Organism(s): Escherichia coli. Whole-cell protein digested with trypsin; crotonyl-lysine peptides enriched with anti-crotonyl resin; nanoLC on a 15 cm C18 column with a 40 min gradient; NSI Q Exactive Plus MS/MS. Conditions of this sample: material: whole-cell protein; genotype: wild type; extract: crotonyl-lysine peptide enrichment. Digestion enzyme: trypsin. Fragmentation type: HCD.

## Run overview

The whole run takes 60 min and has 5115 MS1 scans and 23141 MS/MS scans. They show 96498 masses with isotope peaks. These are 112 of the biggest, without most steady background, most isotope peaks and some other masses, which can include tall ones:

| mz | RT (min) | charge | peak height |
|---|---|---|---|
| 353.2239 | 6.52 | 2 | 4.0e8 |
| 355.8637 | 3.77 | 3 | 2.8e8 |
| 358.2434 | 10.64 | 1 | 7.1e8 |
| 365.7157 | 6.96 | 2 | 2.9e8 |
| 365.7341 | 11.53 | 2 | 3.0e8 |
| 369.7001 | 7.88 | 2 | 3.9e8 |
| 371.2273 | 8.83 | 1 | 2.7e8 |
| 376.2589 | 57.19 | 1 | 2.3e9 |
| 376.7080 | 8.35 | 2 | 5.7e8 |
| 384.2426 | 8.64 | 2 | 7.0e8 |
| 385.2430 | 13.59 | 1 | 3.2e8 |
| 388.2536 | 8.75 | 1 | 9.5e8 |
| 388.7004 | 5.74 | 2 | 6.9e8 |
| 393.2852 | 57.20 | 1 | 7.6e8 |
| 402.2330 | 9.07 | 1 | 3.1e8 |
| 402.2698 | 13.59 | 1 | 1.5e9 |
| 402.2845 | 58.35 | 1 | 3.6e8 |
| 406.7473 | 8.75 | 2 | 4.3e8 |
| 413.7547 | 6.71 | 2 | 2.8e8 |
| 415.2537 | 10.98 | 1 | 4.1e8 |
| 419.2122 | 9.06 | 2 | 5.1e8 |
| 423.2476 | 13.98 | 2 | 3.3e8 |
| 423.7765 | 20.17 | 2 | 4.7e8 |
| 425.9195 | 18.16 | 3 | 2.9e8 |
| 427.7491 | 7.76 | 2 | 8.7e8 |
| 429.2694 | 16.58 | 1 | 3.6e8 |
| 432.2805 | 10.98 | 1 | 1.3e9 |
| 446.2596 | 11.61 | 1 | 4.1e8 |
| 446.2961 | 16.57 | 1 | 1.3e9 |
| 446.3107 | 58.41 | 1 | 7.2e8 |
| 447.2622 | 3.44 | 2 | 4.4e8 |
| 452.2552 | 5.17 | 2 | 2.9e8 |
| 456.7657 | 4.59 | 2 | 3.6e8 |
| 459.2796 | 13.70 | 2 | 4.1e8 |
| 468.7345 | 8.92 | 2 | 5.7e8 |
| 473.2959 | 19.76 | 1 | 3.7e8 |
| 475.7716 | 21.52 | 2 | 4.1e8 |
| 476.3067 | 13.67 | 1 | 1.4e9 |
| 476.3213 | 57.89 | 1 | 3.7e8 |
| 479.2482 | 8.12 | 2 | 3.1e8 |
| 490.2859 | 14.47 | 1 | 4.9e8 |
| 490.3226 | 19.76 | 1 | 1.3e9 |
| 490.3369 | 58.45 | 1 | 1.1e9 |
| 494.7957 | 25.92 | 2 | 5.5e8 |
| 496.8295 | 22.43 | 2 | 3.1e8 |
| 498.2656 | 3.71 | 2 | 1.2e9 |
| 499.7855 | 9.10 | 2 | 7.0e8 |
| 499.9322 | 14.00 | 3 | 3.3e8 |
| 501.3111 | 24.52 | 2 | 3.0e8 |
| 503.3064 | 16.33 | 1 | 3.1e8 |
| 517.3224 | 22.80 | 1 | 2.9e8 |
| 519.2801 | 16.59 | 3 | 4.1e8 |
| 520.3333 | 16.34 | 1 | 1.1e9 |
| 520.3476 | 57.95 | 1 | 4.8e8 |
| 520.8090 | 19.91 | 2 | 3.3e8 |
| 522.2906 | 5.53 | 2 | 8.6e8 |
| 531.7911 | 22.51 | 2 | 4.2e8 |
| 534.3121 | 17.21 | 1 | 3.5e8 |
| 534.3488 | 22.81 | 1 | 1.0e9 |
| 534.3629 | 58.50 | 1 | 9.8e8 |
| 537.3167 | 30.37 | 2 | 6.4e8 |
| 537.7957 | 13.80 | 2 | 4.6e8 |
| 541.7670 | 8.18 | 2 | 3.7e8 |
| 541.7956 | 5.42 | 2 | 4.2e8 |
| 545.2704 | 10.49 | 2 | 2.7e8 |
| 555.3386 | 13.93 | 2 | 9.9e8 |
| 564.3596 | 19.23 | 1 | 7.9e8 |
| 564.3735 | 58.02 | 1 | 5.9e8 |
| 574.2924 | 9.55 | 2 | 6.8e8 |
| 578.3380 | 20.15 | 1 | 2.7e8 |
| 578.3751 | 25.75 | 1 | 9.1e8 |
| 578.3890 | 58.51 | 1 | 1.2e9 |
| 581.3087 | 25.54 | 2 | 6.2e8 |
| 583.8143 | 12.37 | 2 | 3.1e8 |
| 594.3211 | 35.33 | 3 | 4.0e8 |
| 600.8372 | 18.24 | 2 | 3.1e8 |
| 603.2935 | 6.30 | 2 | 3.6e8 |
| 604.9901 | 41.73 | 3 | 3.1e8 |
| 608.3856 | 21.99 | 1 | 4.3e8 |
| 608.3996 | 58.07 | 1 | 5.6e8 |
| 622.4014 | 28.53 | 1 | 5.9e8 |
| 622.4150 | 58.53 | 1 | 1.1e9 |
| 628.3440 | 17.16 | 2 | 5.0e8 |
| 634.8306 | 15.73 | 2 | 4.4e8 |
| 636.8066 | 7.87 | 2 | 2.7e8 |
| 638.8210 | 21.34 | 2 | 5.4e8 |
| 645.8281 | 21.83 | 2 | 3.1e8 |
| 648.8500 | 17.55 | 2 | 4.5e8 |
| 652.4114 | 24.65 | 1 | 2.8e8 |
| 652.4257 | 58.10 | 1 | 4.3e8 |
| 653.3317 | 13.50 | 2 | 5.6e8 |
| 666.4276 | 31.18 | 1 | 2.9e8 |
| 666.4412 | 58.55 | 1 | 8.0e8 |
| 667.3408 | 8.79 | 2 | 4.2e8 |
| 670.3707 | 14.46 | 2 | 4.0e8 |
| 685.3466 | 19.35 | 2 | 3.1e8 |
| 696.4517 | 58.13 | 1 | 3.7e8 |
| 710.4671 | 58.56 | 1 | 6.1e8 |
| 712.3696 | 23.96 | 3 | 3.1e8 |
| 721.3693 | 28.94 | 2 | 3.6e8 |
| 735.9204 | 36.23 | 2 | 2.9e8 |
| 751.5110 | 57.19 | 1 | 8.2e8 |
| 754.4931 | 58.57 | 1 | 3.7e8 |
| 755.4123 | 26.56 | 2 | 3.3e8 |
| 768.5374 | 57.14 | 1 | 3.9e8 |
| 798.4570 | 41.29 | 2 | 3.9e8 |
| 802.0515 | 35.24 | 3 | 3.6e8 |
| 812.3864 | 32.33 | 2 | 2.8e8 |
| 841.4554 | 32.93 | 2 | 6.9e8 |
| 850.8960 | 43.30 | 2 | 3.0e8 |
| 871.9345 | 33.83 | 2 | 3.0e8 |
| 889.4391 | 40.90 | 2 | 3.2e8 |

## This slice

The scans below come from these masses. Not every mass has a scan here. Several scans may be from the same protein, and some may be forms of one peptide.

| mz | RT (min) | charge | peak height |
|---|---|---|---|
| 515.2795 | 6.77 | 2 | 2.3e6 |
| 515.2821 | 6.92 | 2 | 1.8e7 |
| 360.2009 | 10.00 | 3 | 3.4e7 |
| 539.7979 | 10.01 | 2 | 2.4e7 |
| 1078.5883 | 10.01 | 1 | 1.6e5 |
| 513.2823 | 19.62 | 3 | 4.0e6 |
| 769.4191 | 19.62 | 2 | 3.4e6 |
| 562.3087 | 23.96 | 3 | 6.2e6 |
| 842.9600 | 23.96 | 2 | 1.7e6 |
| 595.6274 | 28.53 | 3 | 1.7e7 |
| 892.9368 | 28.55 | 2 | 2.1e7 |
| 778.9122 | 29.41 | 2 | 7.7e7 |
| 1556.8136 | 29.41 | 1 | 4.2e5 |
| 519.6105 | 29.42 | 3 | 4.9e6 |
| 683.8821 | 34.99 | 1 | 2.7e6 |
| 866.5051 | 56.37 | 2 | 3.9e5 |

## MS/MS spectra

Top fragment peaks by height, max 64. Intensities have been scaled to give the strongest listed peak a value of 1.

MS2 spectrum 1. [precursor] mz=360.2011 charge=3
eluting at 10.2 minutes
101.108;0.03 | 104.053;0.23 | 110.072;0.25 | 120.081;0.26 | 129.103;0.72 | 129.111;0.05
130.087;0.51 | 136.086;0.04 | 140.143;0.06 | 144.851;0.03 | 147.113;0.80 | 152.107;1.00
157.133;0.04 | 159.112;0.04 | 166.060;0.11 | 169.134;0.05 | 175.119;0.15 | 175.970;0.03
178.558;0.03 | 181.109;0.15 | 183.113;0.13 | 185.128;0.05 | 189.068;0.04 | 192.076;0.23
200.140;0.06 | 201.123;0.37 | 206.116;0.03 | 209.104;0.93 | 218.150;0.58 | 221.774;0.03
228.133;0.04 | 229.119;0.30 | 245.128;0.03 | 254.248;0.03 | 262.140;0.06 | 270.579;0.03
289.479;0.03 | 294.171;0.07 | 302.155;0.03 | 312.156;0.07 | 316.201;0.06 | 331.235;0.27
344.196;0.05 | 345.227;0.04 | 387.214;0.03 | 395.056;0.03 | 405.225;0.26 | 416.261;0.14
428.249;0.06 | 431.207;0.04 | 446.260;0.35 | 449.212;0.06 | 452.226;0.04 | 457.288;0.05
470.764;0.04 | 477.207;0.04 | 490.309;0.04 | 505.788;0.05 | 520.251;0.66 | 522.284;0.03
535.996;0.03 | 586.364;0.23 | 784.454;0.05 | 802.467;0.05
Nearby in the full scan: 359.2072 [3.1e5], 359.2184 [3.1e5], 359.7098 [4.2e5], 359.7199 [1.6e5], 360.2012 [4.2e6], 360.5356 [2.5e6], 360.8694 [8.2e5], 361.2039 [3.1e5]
Assignment: AHK[Crotonyl]DLDLAK
Match confidence: confident, 99%
Peak assignments: y1 +K 147.113, y2 +A 218.150, y3 +L 331.235, y4 +D 446.260, b2 +AH 209.104, b3 +K[Crotonyl] 405.225, b4 +D 520.251, y1-H2O 129.103, y1-NH3 130.087, y2-H2O 200.140, y2-NH3 201.123, y4-H2O 428.249, b3-H2O 387.214, a2 181.109, int LA-CO 157.133, int LA 185.128, int DL 229.119, int K[Crotonyl]D 312.156, int HK[Crotonyl]D 449.212, K immonium 101.108, H immonium 110.072

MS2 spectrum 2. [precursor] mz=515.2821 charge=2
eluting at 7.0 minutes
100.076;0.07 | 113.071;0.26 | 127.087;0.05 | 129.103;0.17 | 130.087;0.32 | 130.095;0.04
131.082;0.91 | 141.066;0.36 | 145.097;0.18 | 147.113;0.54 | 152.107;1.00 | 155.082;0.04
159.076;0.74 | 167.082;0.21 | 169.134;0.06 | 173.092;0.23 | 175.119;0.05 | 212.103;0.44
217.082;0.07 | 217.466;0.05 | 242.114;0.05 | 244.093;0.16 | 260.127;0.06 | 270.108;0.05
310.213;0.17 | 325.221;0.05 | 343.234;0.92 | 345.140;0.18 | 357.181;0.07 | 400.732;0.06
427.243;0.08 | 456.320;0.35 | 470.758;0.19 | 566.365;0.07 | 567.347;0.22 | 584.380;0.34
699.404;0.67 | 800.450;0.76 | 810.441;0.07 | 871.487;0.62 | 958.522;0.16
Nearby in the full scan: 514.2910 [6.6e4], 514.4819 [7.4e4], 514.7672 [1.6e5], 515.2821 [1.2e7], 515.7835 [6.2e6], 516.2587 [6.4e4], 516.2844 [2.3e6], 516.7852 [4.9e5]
Assignment: ASATDQLK[Crotonyl]K
Match confidence: confident, 99%
Peak assignments: y1 +K 147.113, y2 +K[Crotonyl] 343.234, y3 +L 456.320, y4 +Q 584.380, y5 +D 699.404, y6 +T 800.450, y6++ 400.732, y7 +A 871.487, y8 +S 958.522, b2 +AS 159.076, y1-H2O 129.103, y1-NH3 130.087, y2-H2O 325.221, y4-H2O 566.365, y4-NH3 567.347, y7-H2O++ 427.243, y8-H2O++ 470.758, b2-H2O 141.066, b3-H2O 212.103, a2 131.082, int AT-CO 145.097, int AT-H2O 155.082, int AT 173.092, int TD 217.082, int SAT-H2O 242.114, int DQ 244.093, int SAT 260.127, int LK[Crotonyl] 310.213, int TDQ 345.140

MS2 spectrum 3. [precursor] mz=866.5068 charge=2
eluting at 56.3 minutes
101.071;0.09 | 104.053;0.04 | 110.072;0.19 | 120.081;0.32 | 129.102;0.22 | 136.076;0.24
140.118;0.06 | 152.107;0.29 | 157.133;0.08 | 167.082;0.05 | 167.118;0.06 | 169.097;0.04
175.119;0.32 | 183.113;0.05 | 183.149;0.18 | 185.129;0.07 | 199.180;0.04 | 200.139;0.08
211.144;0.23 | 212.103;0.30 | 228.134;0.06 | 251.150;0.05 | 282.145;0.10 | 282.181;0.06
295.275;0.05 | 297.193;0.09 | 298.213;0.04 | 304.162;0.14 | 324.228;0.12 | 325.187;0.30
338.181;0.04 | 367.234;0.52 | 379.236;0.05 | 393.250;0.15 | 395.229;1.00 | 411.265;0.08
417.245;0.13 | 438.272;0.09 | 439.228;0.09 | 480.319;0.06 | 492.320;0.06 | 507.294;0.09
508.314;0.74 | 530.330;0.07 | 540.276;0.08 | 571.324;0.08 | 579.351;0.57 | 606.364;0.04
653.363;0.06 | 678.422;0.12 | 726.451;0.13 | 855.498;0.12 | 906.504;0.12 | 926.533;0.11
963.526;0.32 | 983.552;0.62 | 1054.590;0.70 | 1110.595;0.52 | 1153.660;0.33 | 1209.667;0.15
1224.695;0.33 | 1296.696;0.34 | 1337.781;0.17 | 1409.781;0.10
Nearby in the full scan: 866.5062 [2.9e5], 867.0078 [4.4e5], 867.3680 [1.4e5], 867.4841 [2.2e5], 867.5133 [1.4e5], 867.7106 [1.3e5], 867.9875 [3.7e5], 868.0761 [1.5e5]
Assignment: [Gln->pyro-Glu]-QVAILAVAGAEK[Crotonyl]IIER
Match confidence: confident, 99%
Peak assignments: y1 +R 175.119, y2 +E 304.162, y3 +I 417.245, y4 +I 530.330, y5 +K[Crotonyl] 726.451, y6 +E 855.498, y7 +A 926.533, y8 +G 983.552, y9 +A 1054.590, y10 +V 1153.660, y11 +A 1224.695, y12 +L 1337.781, b3 +[Gln->pyro-Glu]-QVA 282.145, b4 +I 395.229, b5 +L 508.314, b6 +A 579.351, b7 +V 678.422, a2 183.113, a4 367.234, a5 480.319, int AI-CO 157.133, int AI 185.129, int VAG 228.134, int AIL 298.213, Q immonium 101.071

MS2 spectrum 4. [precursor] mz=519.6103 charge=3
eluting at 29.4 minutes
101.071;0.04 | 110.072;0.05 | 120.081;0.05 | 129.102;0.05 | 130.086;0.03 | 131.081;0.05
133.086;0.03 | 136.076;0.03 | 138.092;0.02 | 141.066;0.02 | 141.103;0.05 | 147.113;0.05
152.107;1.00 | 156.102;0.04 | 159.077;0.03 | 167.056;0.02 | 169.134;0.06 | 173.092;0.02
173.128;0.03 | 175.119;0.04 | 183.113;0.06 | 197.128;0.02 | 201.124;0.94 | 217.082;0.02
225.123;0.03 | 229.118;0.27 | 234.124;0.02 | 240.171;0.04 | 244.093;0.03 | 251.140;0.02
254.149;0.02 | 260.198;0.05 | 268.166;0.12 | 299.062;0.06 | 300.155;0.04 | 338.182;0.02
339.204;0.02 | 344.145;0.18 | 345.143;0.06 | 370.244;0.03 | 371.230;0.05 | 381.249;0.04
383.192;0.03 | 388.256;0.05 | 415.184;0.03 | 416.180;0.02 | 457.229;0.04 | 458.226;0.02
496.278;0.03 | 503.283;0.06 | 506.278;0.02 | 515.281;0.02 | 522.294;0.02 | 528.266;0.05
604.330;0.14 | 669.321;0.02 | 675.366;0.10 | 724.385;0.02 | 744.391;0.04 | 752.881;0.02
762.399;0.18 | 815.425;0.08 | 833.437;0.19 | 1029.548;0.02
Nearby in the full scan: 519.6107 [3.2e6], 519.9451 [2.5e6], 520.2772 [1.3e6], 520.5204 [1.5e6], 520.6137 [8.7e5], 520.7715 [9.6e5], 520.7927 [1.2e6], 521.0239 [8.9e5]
Assignment: DLDLAK[Crotonyl]ASATDQLK
Match confidence: confident, 99%
Peak assignments: y1 +K 147.113, y2 +L 260.198, y3 +Q 388.256, y4 +D 503.283, y5 +T 604.330, y6 +A 675.366, y7 +S 762.399, y8 +A 833.437, y9 +K[Crotonyl] 1029.548, y9++ 515.281, b2 +DL 229.118, b3 +D 344.145, b4 +L 457.229, b5 +A 528.266, b6 +K[Crotonyl] 724.385, y1-H2O 129.102, y1-NH3 130.086, y3-H2O 370.244, y3-NH3 371.230, y7-H2O 744.391, y8-H2O 815.425, y9-H2O++ 506.278, a2 201.124, int AS-CO 131.081, int AS-H2O 141.066, int AS 159.077, int AT 173.092, int TD 217.082, int AK[Crotonyl]-CO 240.171, int DQ 244.093, int AK[Crotonyl] 268.166, int DLA 300.155, int AK[Crotonyl]A 339.204, int TDQ 345.143, int LAK[Crotonyl] 381.249, int ATDQ 416.180, int TDQL 458.226, int DLAK[Crotonyl] 496.278, Q immonium 101.071

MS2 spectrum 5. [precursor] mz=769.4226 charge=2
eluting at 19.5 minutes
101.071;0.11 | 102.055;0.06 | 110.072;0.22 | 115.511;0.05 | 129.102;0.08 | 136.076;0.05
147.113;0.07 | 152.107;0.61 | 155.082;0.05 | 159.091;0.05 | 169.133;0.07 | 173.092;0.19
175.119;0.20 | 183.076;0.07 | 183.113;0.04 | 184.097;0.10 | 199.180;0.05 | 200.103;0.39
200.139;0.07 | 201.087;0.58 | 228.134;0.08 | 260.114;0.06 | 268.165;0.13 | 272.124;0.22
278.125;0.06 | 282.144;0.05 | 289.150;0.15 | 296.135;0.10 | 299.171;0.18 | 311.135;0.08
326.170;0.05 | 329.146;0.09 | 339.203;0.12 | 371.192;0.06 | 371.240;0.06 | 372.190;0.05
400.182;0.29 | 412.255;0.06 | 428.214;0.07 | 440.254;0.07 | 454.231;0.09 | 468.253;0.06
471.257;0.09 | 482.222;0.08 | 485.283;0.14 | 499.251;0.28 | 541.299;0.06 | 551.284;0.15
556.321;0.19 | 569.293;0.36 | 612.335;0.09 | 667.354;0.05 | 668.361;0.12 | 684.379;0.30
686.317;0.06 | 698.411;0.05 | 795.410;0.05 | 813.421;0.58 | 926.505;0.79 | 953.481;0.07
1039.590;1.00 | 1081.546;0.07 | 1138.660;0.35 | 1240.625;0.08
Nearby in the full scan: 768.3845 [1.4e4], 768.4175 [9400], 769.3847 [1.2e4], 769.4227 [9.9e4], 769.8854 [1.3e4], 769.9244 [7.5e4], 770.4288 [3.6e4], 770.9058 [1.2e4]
Assignment: AEAQVIIEQANK[Crotonyl]R
Match confidence: confident, 99%
Peak assignments: y1 +R 175.119, y2 +K[Crotonyl] 371.240, y3 +N 485.283, y4 +A 556.321, y5 +Q 684.379, y6 +E 813.421, y7 +I 926.505, y8 +I 1039.590, y9 +V 1138.660, b2 +AE 201.087, b3 +A 272.124, b4 +Q 400.182, b5 +V 499.251, b6 +I 612.335, y3-NH3 468.253, y5-NH3 667.354, y6-H2O 795.410, b2-H2O 183.076, b5-NH3 482.222, a2 173.092, a4 372.190, a5 471.257, int AQ 200.103, int QV-CO 200.139, int QV 228.134, int AQV 299.171, int EAQ-H2O 311.135, int EAQ 329.146, int IEQ 371.192, int AQVI 412.255, int EAQV 428.214, Q immonium 101.071, E immonium 102.055

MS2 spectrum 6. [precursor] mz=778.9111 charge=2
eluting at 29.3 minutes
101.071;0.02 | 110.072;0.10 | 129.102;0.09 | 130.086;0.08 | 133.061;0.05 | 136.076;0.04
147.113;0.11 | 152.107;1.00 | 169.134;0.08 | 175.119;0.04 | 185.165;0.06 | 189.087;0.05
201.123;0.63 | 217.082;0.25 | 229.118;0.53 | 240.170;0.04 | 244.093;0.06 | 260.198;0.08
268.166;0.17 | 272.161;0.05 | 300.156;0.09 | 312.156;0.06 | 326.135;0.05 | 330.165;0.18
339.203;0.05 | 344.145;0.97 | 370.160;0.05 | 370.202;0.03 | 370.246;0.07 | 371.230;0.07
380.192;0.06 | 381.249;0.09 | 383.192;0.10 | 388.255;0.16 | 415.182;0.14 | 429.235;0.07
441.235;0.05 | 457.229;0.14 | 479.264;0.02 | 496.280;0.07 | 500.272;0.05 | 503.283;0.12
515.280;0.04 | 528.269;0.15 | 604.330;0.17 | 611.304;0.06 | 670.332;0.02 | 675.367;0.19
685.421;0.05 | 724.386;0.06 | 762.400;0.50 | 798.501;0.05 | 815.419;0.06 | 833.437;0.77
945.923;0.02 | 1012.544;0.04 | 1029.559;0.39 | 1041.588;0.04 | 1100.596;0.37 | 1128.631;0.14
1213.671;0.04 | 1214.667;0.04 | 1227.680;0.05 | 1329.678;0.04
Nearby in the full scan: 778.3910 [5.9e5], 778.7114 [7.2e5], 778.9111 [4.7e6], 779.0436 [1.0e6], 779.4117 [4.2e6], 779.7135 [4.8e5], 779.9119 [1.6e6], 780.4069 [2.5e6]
The same neutral mass as scan 4, at another charge and at about the same time. Recurring here: that scan's y3, y4, y5, y6, y7, y8, y9 and y9++.
Assignment: DLDLAK[Crotonyl]ASATDQLK
Match confidence: confident, 99%
Peak assignments: y1 +K 147.113, y2 +L 260.198, y3 +Q 388.255, y4 +D 503.283, y5 +T 604.330, y6 +A 675.367, y7 +S 762.400, y8 +A 833.437, y9 +K[Crotonyl] 1029.559, y9++ 515.280, y10 +A 1100.596, y11 +L 1213.671, b2 +DL 229.118, b3 +D 344.145, b4 +L 457.229, b5 +A 528.269, b6 +K[Crotonyl] 724.386, y1-H2O 129.102, y1-NH3 130.086, y3-H2O 370.246, y3-NH3 371.230, y8-H2O 815.419, b3-H2O 326.135, a2 201.123, a4 429.235, a5 500.272, int TD-CO 189.087, int TD 217.082, int AK[Crotonyl]-CO 240.170, int DQ 244.093, int AK[Crotonyl] 268.166, int DLA 300.156, int AK[Crotonyl]A 339.203, int LAK[Crotonyl] 381.249, int DLAK[Crotonyl] 496.280, Q immonium 101.071, y11 13C 1214.667

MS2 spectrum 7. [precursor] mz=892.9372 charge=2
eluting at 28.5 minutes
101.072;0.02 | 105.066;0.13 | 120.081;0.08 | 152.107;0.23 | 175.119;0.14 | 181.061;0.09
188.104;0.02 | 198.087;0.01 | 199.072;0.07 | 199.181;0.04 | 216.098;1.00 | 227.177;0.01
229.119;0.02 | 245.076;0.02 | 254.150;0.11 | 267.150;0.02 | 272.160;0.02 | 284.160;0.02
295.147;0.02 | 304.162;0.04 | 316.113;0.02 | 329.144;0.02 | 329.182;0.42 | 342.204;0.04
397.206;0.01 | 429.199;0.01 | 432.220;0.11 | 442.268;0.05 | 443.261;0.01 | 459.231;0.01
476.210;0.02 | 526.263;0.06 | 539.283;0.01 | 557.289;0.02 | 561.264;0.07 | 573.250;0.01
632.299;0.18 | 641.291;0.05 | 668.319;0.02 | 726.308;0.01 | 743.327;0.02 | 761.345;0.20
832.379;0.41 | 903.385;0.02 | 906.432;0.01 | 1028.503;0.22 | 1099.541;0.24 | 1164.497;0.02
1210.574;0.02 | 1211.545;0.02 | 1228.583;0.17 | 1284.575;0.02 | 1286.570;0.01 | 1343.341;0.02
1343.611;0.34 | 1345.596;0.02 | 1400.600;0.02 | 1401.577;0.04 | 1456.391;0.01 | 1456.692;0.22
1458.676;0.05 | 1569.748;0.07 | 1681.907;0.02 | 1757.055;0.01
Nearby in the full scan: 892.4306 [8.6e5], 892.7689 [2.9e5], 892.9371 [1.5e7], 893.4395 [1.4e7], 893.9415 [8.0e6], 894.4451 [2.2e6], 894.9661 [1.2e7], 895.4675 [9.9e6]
Assignment: SQILDEAK[Crotonyl]AEAEQER
Match confidence: confident, 99%
Peak assignments: y1 +R 175.119, y2 +E 304.162, y3 +Q 432.220, y4 +E 561.264, y5 +A 632.299, y6 +E 761.345, y7 +A 832.379, y8 +K[Crotonyl] 1028.503, y9 +A 1099.541, y10 +E 1228.583, y11 +D 1343.611, y12 +L 1456.692, b2 +SQ 216.098, b3 +I 329.182, b4 +L 442.268, b5 +D 557.289, y6-H2O 743.327, y10-H2O 1210.574, y10-NH3 1211.545, b2-H2O 198.087, b2-NH3 199.072, b5-H2O 539.283, b6-H2O 668.319, a2 188.104, int IL-CO 199.181, int IL 227.177, int LD 229.119, int DE 245.076, int DEA 316.113, int AEQ 329.144, int ILD 342.204, int EAK[Crotonyl] 397.206, int LDEA 429.199, Q immonium 101.072

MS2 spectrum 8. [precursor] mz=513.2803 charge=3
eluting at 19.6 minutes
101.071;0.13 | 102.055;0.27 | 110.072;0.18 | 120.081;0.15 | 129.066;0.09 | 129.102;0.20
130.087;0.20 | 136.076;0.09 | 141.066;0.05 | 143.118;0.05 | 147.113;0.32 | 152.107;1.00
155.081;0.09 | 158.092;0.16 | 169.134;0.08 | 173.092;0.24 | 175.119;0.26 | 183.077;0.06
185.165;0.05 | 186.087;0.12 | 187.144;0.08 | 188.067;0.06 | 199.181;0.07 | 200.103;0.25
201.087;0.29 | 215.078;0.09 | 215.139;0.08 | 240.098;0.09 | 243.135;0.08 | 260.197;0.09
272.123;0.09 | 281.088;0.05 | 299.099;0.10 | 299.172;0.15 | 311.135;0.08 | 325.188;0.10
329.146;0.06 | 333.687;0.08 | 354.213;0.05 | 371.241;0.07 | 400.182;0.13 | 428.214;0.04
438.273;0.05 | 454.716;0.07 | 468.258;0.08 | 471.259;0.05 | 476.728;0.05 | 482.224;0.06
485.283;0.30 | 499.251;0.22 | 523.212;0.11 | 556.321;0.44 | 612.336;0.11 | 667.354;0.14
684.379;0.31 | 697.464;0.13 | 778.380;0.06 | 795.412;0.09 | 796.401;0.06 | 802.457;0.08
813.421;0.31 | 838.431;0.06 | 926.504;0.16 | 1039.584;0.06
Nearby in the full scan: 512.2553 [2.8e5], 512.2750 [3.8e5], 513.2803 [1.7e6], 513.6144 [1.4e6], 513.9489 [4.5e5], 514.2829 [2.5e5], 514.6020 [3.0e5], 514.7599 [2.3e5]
Same neutral mass as scan 5, in a different charge state and at about the same time. The peaks in common include that scan's y1, y2, y3, y4, y5, y6, y7 and y8.
Assignment: AEAQVIIEQANK[Crotonyl]R
Match confidence: confident, 99%
Peak assignments: y1 +R 175.119, y2 +K[Crotonyl] 371.241, y3 +N 485.283, y4 +A 556.321, y5 +Q 684.379, y6 +E 813.421, y7 +I 926.504, y8 +I 1039.584, b2 +AE 201.087, b3 +A 272.123, b4 +Q 400.182, b5 +V 499.251, b6 +I 612.336, y1-NH3 158.092, y2-NH3 354.213, y3-NH3 468.258, y5-NH3 667.354, y6-H2O 795.412, y6-NH3 796.401, b2-H2O 183.077, b5-NH3 482.224, a2 173.092, a5 471.259, int AN 186.087, int AQ 200.103, int IE-CO 215.139, int IE 243.135, int AQV 299.172, int EAQ-H2O 311.135, int EAQ 329.146, int EAQV 428.214, Q immonium 101.071, E immonium 102.055

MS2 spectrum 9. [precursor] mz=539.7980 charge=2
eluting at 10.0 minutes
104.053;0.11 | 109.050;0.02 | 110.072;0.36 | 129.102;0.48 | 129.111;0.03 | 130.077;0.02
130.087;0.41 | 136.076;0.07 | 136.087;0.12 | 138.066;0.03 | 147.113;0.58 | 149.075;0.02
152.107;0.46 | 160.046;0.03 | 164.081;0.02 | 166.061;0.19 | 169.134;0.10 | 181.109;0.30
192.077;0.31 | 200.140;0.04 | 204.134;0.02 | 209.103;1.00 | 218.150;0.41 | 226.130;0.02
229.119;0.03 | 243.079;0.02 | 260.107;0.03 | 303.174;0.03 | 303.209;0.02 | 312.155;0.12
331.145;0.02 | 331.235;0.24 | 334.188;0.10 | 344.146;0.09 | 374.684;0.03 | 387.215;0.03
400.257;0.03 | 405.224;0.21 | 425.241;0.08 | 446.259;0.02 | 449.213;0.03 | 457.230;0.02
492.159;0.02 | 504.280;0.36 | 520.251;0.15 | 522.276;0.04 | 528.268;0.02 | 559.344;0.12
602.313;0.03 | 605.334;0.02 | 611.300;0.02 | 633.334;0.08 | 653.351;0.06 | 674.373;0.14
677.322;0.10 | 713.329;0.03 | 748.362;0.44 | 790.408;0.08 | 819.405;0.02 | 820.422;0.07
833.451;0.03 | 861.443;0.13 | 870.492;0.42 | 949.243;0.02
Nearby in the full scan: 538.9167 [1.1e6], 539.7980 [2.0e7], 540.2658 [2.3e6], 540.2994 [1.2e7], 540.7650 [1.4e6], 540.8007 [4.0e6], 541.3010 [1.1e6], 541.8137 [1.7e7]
Same neutral mass as scan 1, at another charge and at about the same time. Shared peaks include that scan's b2, b3, b4, y1, y2, y3 and y4.
Assignment: AHK[Crotonyl]DLDLAK
Match confidence: confident, 99%
Peak assignments: y1 +K 147.113, y2 +A 218.150, y3 +L 331.235, y4 +D 446.259, y5 +L 559.344, y6 +D 674.373, y7 +K[Crotonyl] 870.492, y8++ +H 504.280, b2 +AH 209.103, b3 +K[Crotonyl] 405.224, b4 +D 520.251, b5 +L 633.334, b6 +D 748.362, b6++ 374.684, b7 +L 861.443, y1-H2O 129.102, y1-NH3 130.087, y2-H2O 200.140, b3-H2O 387.215, a2 181.109, a7 833.451, int DL 229.119, int K[Crotonyl]D 312.155, int HK[Crotonyl] 334.188, int DLD 344.146, int K[Crotonyl]DL 425.241, int HK[Crotonyl]D 449.213, int DLDL 457.230, H immonium 110.072

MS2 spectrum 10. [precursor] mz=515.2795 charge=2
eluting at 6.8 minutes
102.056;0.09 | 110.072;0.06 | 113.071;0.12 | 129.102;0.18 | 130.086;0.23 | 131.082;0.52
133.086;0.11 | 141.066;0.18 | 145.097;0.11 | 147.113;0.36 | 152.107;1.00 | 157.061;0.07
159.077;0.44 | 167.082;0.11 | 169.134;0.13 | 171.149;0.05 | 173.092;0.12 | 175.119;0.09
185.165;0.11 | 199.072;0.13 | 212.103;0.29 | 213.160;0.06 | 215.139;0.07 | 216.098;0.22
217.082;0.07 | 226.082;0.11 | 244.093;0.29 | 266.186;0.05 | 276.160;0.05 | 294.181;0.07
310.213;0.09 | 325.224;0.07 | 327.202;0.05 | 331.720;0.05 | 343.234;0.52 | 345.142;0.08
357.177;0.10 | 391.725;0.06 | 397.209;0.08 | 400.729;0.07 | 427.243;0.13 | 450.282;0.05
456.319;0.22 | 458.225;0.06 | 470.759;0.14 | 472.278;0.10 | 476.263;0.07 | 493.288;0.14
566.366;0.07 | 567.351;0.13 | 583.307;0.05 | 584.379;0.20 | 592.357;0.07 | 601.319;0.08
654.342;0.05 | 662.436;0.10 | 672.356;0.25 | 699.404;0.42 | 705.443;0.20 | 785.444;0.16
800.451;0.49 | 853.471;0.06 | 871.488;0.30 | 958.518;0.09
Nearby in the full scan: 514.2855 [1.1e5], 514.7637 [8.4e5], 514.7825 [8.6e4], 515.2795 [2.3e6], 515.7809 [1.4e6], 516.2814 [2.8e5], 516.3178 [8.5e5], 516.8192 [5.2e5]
Same precursor as scan 2 and at about the same time. Recurring here: scan 2's y2, y3, y4, y5, y6, y6++, y7 and y8.
Assignment: ASATDQLK[Crotonyl]K
Match confidence: fairly confident, 90%
Peak assignments: y1 +K 147.113, y2 +K[Crotonyl] 343.234, y3 +L 456.319, y4 +Q 584.379, y5 +D 699.404, y6 +T 800.451, y6++ 400.729, y7 +A 871.488, y8 +S 958.518, b2 +AS 159.077, y1-H2O 129.102, y1-NH3 130.086, y2-H2O 325.224, y4-H2O 566.366, y4-NH3 567.351, y6-H2O++ 391.725, y7-H2O 853.471, y7-H2O++ 427.243, y8-H2O++ 470.759, b2-H2O 141.066, b3-H2O 212.103, a2 131.082, int AT-CO 145.097, int AT 173.092, int TD-H2O 199.072, int DQ-CO 216.098, int TD 217.082, int DQ 244.093, int LK[Crotonyl] 310.213, int TDQ 345.142, int DQL 357.177, int TDQL 458.225

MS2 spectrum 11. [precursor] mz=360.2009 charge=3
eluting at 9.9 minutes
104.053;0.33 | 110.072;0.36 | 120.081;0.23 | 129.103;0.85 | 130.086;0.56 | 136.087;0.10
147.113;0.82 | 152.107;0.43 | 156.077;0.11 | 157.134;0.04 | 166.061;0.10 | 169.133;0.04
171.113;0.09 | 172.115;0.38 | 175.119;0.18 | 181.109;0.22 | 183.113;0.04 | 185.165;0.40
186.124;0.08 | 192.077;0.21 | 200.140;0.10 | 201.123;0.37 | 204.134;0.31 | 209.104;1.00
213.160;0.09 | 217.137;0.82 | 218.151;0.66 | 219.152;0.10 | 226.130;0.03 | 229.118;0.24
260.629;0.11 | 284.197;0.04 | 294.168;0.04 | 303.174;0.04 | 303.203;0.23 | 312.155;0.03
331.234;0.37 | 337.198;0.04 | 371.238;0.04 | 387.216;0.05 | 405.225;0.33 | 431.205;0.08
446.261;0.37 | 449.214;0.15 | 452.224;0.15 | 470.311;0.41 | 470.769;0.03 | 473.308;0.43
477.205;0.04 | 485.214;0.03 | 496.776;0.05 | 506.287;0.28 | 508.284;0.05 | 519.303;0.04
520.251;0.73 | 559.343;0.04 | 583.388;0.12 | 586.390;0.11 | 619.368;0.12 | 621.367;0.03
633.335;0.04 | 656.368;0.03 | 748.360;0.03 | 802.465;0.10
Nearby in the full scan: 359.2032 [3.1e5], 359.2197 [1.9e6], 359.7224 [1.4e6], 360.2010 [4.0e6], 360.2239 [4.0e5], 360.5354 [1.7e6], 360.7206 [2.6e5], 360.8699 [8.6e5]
The same neutral mass as scan 9, in a different charge state and at about the same time. Shared peaks include scan 9's b4, b5, b6, y1, y2, y3, y4 and y5.
Assignment: AHK[Crotonyl]DLDLAK
Match confidence: confident, 99%
Peak assignments: y1 +K 147.113, y2 +A 218.151, y3 +L 331.234, y4 +D 446.261, y5 +L 559.343, b2 +AH 209.104, b3 +K[Crotonyl] 405.225, b4 +D 520.251, b4++ 260.629, b5 +L 633.335, b6 +D 748.360, y1-H2O 129.103, y1-NH3 130.086, y2-H2O 200.140, y2-NH3 201.123, y6-H2O 656.368, b3-H2O 387.216, a2 181.109, int DL 229.118, int K[Crotonyl]D 312.155, int HK[Crotonyl]D 449.214, H immonium 110.072, y2 13C 219.152

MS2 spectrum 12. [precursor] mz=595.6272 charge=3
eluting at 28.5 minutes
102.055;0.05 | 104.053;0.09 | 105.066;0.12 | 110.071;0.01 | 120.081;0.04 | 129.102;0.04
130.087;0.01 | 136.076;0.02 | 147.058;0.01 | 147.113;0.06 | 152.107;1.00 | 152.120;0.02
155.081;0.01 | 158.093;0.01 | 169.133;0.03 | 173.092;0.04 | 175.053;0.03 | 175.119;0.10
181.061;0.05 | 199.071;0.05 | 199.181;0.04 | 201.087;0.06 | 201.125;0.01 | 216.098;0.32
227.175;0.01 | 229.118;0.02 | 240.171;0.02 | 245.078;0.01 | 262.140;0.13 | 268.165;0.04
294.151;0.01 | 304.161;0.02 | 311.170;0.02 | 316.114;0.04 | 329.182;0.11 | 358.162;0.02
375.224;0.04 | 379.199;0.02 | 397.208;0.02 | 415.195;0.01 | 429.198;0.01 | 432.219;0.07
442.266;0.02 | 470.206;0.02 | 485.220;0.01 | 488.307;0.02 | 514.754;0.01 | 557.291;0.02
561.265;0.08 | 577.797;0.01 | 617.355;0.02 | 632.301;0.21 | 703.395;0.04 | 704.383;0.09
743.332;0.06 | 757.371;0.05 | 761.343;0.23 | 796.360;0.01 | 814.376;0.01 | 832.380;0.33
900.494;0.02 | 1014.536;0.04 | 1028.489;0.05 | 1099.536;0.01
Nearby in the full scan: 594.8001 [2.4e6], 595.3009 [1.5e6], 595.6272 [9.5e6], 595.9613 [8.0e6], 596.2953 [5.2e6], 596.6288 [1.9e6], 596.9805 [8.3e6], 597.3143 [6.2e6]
The same neutral mass as scan 7, in a different charge state and at about the same time. Recurring here: scan 7's y2, y3, y4, y5, y6, y7, y8 and y9.
Assignment: SQILDEAK[Crotonyl]AEAEQER
Match confidence: confident, 99%
Peak assignments: y1 +R 175.119, y2 +E 304.161, y3 +Q 432.219, y4 +E 561.265, y5 +A 632.301, y6 +E 761.343, y7 +A 832.380, y8 +K[Crotonyl] 1028.489, y8++ 514.754, y9 +A 1099.536, b2 +SQ 216.098, b3 +I 329.182, b4 +L 442.266, b5 +D 557.291, b7 +EA 757.371, y1-NH3 158.093, y3-NH3 415.195, y6-H2O 743.332, y7-H2O 814.376, b2-NH3 199.071, b3-H2O 311.170, int EA-CO 173.092, int IL-CO 199.181, int EA 201.087, int LD-CO 201.125, int IL 227.175, int LD 229.118, int AK[Crotonyl]-CO 240.171, int DE 245.078, int AK[Crotonyl] 268.165, int DEA 316.114, int LDE 358.162, int EAK[Crotonyl]-H2O 379.199, int EAK[Crotonyl] 397.208, int LDEA 429.198, E immonium 102.055

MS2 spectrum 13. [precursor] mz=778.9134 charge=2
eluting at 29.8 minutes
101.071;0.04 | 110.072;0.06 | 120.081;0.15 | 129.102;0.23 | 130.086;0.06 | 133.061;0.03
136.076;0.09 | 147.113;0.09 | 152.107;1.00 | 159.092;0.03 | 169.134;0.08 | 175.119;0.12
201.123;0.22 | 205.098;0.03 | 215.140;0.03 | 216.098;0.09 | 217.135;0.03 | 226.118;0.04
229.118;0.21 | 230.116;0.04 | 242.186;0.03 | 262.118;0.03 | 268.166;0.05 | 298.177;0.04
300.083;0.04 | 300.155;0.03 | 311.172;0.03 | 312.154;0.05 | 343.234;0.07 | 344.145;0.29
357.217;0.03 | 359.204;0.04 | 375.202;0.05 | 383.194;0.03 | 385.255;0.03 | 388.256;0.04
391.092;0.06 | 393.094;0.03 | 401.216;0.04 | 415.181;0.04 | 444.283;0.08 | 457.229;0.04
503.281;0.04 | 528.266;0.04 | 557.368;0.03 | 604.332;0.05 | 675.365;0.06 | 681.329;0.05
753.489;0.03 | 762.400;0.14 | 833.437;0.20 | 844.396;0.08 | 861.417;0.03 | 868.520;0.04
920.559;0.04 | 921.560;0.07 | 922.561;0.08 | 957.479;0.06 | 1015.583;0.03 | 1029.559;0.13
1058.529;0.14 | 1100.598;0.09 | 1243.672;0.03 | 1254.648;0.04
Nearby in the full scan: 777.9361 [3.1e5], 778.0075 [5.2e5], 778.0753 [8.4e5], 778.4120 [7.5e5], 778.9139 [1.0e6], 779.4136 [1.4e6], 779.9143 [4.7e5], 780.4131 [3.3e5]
Same neutral mass as scan 4, in a different charge state and at about the same time. The peaks in common include scan 4's y1, y3, y4, y5, y6, y7, y8 and y9.
Assignment: DLDLAK[Crotonyl]ASATDQLK
Match confidence: confident, 99%
Peak assignments: y1 +K 147.113, y3 +QL 388.256, y4 +D 503.281, y5 +T 604.332, y6 +A 675.365, y7 +S 762.400, y8 +A 833.437, y9 +K[Crotonyl] 1029.559, y10 +A 1100.598, b2 +DL 229.118, b3 +D 344.145, b4 +L 457.229, b5 +A 528.266, y1-H2O 129.102, y1-NH3 130.086, y2-H2O 242.186, a2 201.123, int ASA 230.116, int DLA 300.155, Q immonium 101.071

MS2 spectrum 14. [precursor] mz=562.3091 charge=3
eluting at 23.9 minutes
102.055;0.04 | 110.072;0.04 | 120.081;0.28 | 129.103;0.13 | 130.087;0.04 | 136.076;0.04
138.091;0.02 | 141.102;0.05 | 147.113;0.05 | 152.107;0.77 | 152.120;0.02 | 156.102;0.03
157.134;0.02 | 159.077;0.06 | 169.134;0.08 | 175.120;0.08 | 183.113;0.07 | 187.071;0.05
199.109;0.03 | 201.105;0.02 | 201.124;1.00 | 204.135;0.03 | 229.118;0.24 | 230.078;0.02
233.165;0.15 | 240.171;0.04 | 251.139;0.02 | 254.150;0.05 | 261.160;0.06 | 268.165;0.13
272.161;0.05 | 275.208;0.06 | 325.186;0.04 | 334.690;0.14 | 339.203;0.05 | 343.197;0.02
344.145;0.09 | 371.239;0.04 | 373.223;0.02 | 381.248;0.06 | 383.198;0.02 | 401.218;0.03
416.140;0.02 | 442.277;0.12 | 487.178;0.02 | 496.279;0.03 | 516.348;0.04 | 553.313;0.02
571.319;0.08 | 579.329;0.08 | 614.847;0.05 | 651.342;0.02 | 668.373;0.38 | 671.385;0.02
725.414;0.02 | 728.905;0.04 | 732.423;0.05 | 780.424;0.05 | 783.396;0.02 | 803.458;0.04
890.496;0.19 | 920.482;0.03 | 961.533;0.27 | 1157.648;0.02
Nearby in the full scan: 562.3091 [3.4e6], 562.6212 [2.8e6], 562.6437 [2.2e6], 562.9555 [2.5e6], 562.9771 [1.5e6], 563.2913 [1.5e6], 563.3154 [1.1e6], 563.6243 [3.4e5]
Compared with scan 13, the neutral mass is about 128.09 Da heavier. Recurring here: scan 13's b2, b3 and y1. Shifted by that mass: that scan's y3 to 516.348 (y4 here), y5 to 732.423 (y6 here), y6 to 803.458 (y7 here), y7 to 890.496 (y8 here), y8 to 961.533 (y9 here).
Assignment: DLDLAK[Crotonyl]ASATDQLKK
Match confidence: confident, 99%
Peak assignments: y1 +K 147.113, y2 +K 275.208, y4 +QL 516.348, y6 +TD 732.423, y7 +A 803.458, y8 +S 890.496, y9 +A 961.533, y10 +K[Crotonyl] 1157.648, y10++ 579.329, y11++ +A 614.847, y12++ +L 671.385, y13++ +D 728.905, b2 +DL 229.118, b3 +D 344.145, y1-H2O 129.103, y1-NH3 130.087, a2 201.124, int AK[Crotonyl]A 339.203, int LAK[Crotonyl] 381.248, int DLAK[Crotonyl] 496.279

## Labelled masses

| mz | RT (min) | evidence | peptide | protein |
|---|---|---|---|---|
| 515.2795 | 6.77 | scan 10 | ASATDQLK[Crotonyl]K | atpF |
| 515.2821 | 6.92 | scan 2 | ASATDQLK[Crotonyl]K | atpF |
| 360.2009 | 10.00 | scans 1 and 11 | AHK[Crotonyl]DLDLAK | atpF |
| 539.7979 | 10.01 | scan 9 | AHK[Crotonyl]DLDLAK | atpF |
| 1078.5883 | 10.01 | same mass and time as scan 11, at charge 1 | AHK[Crotonyl]DLDLAK | atpF |
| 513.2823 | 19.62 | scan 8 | AEAQVIIEQANK[Crotonyl]R | atpF |
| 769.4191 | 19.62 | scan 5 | AEAQVIIEQANK[Crotonyl]R | atpF |
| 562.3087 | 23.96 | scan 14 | DLDLAK[Crotonyl]ASATDQLKK | atpF |
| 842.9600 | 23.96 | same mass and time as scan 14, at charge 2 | DLDLAK[Crotonyl]ASATDQLKK | atpF |
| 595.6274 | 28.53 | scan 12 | SQILDEAK[Crotonyl]AEAEQER | atpF |
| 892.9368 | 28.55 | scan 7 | SQILDEAK[Crotonyl]AEAEQER | atpF |
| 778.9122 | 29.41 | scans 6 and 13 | DLDLAK[Crotonyl]ASATDQLK | atpF |
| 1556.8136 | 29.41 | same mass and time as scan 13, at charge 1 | DLDLAK[Crotonyl]ASATDQLK | atpF |
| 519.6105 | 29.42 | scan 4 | DLDLAK[Crotonyl]ASATDQLK | atpF |
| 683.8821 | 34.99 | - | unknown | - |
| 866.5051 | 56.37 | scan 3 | [Gln->pyro-Glu]-QVAILAVAGAEK[Crotonyl]IIER | atpF |

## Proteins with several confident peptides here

- Scans 1, 2, 3, 4, 5, 6, 7, 8, 9, 10, 11, 12, 13 and 14: 7 peptides of ATP synthase subunit b (atpF, P0ABA2). These scans cover residues 50-67, 70-82, 84-98 and 123-138 of its 156 residues.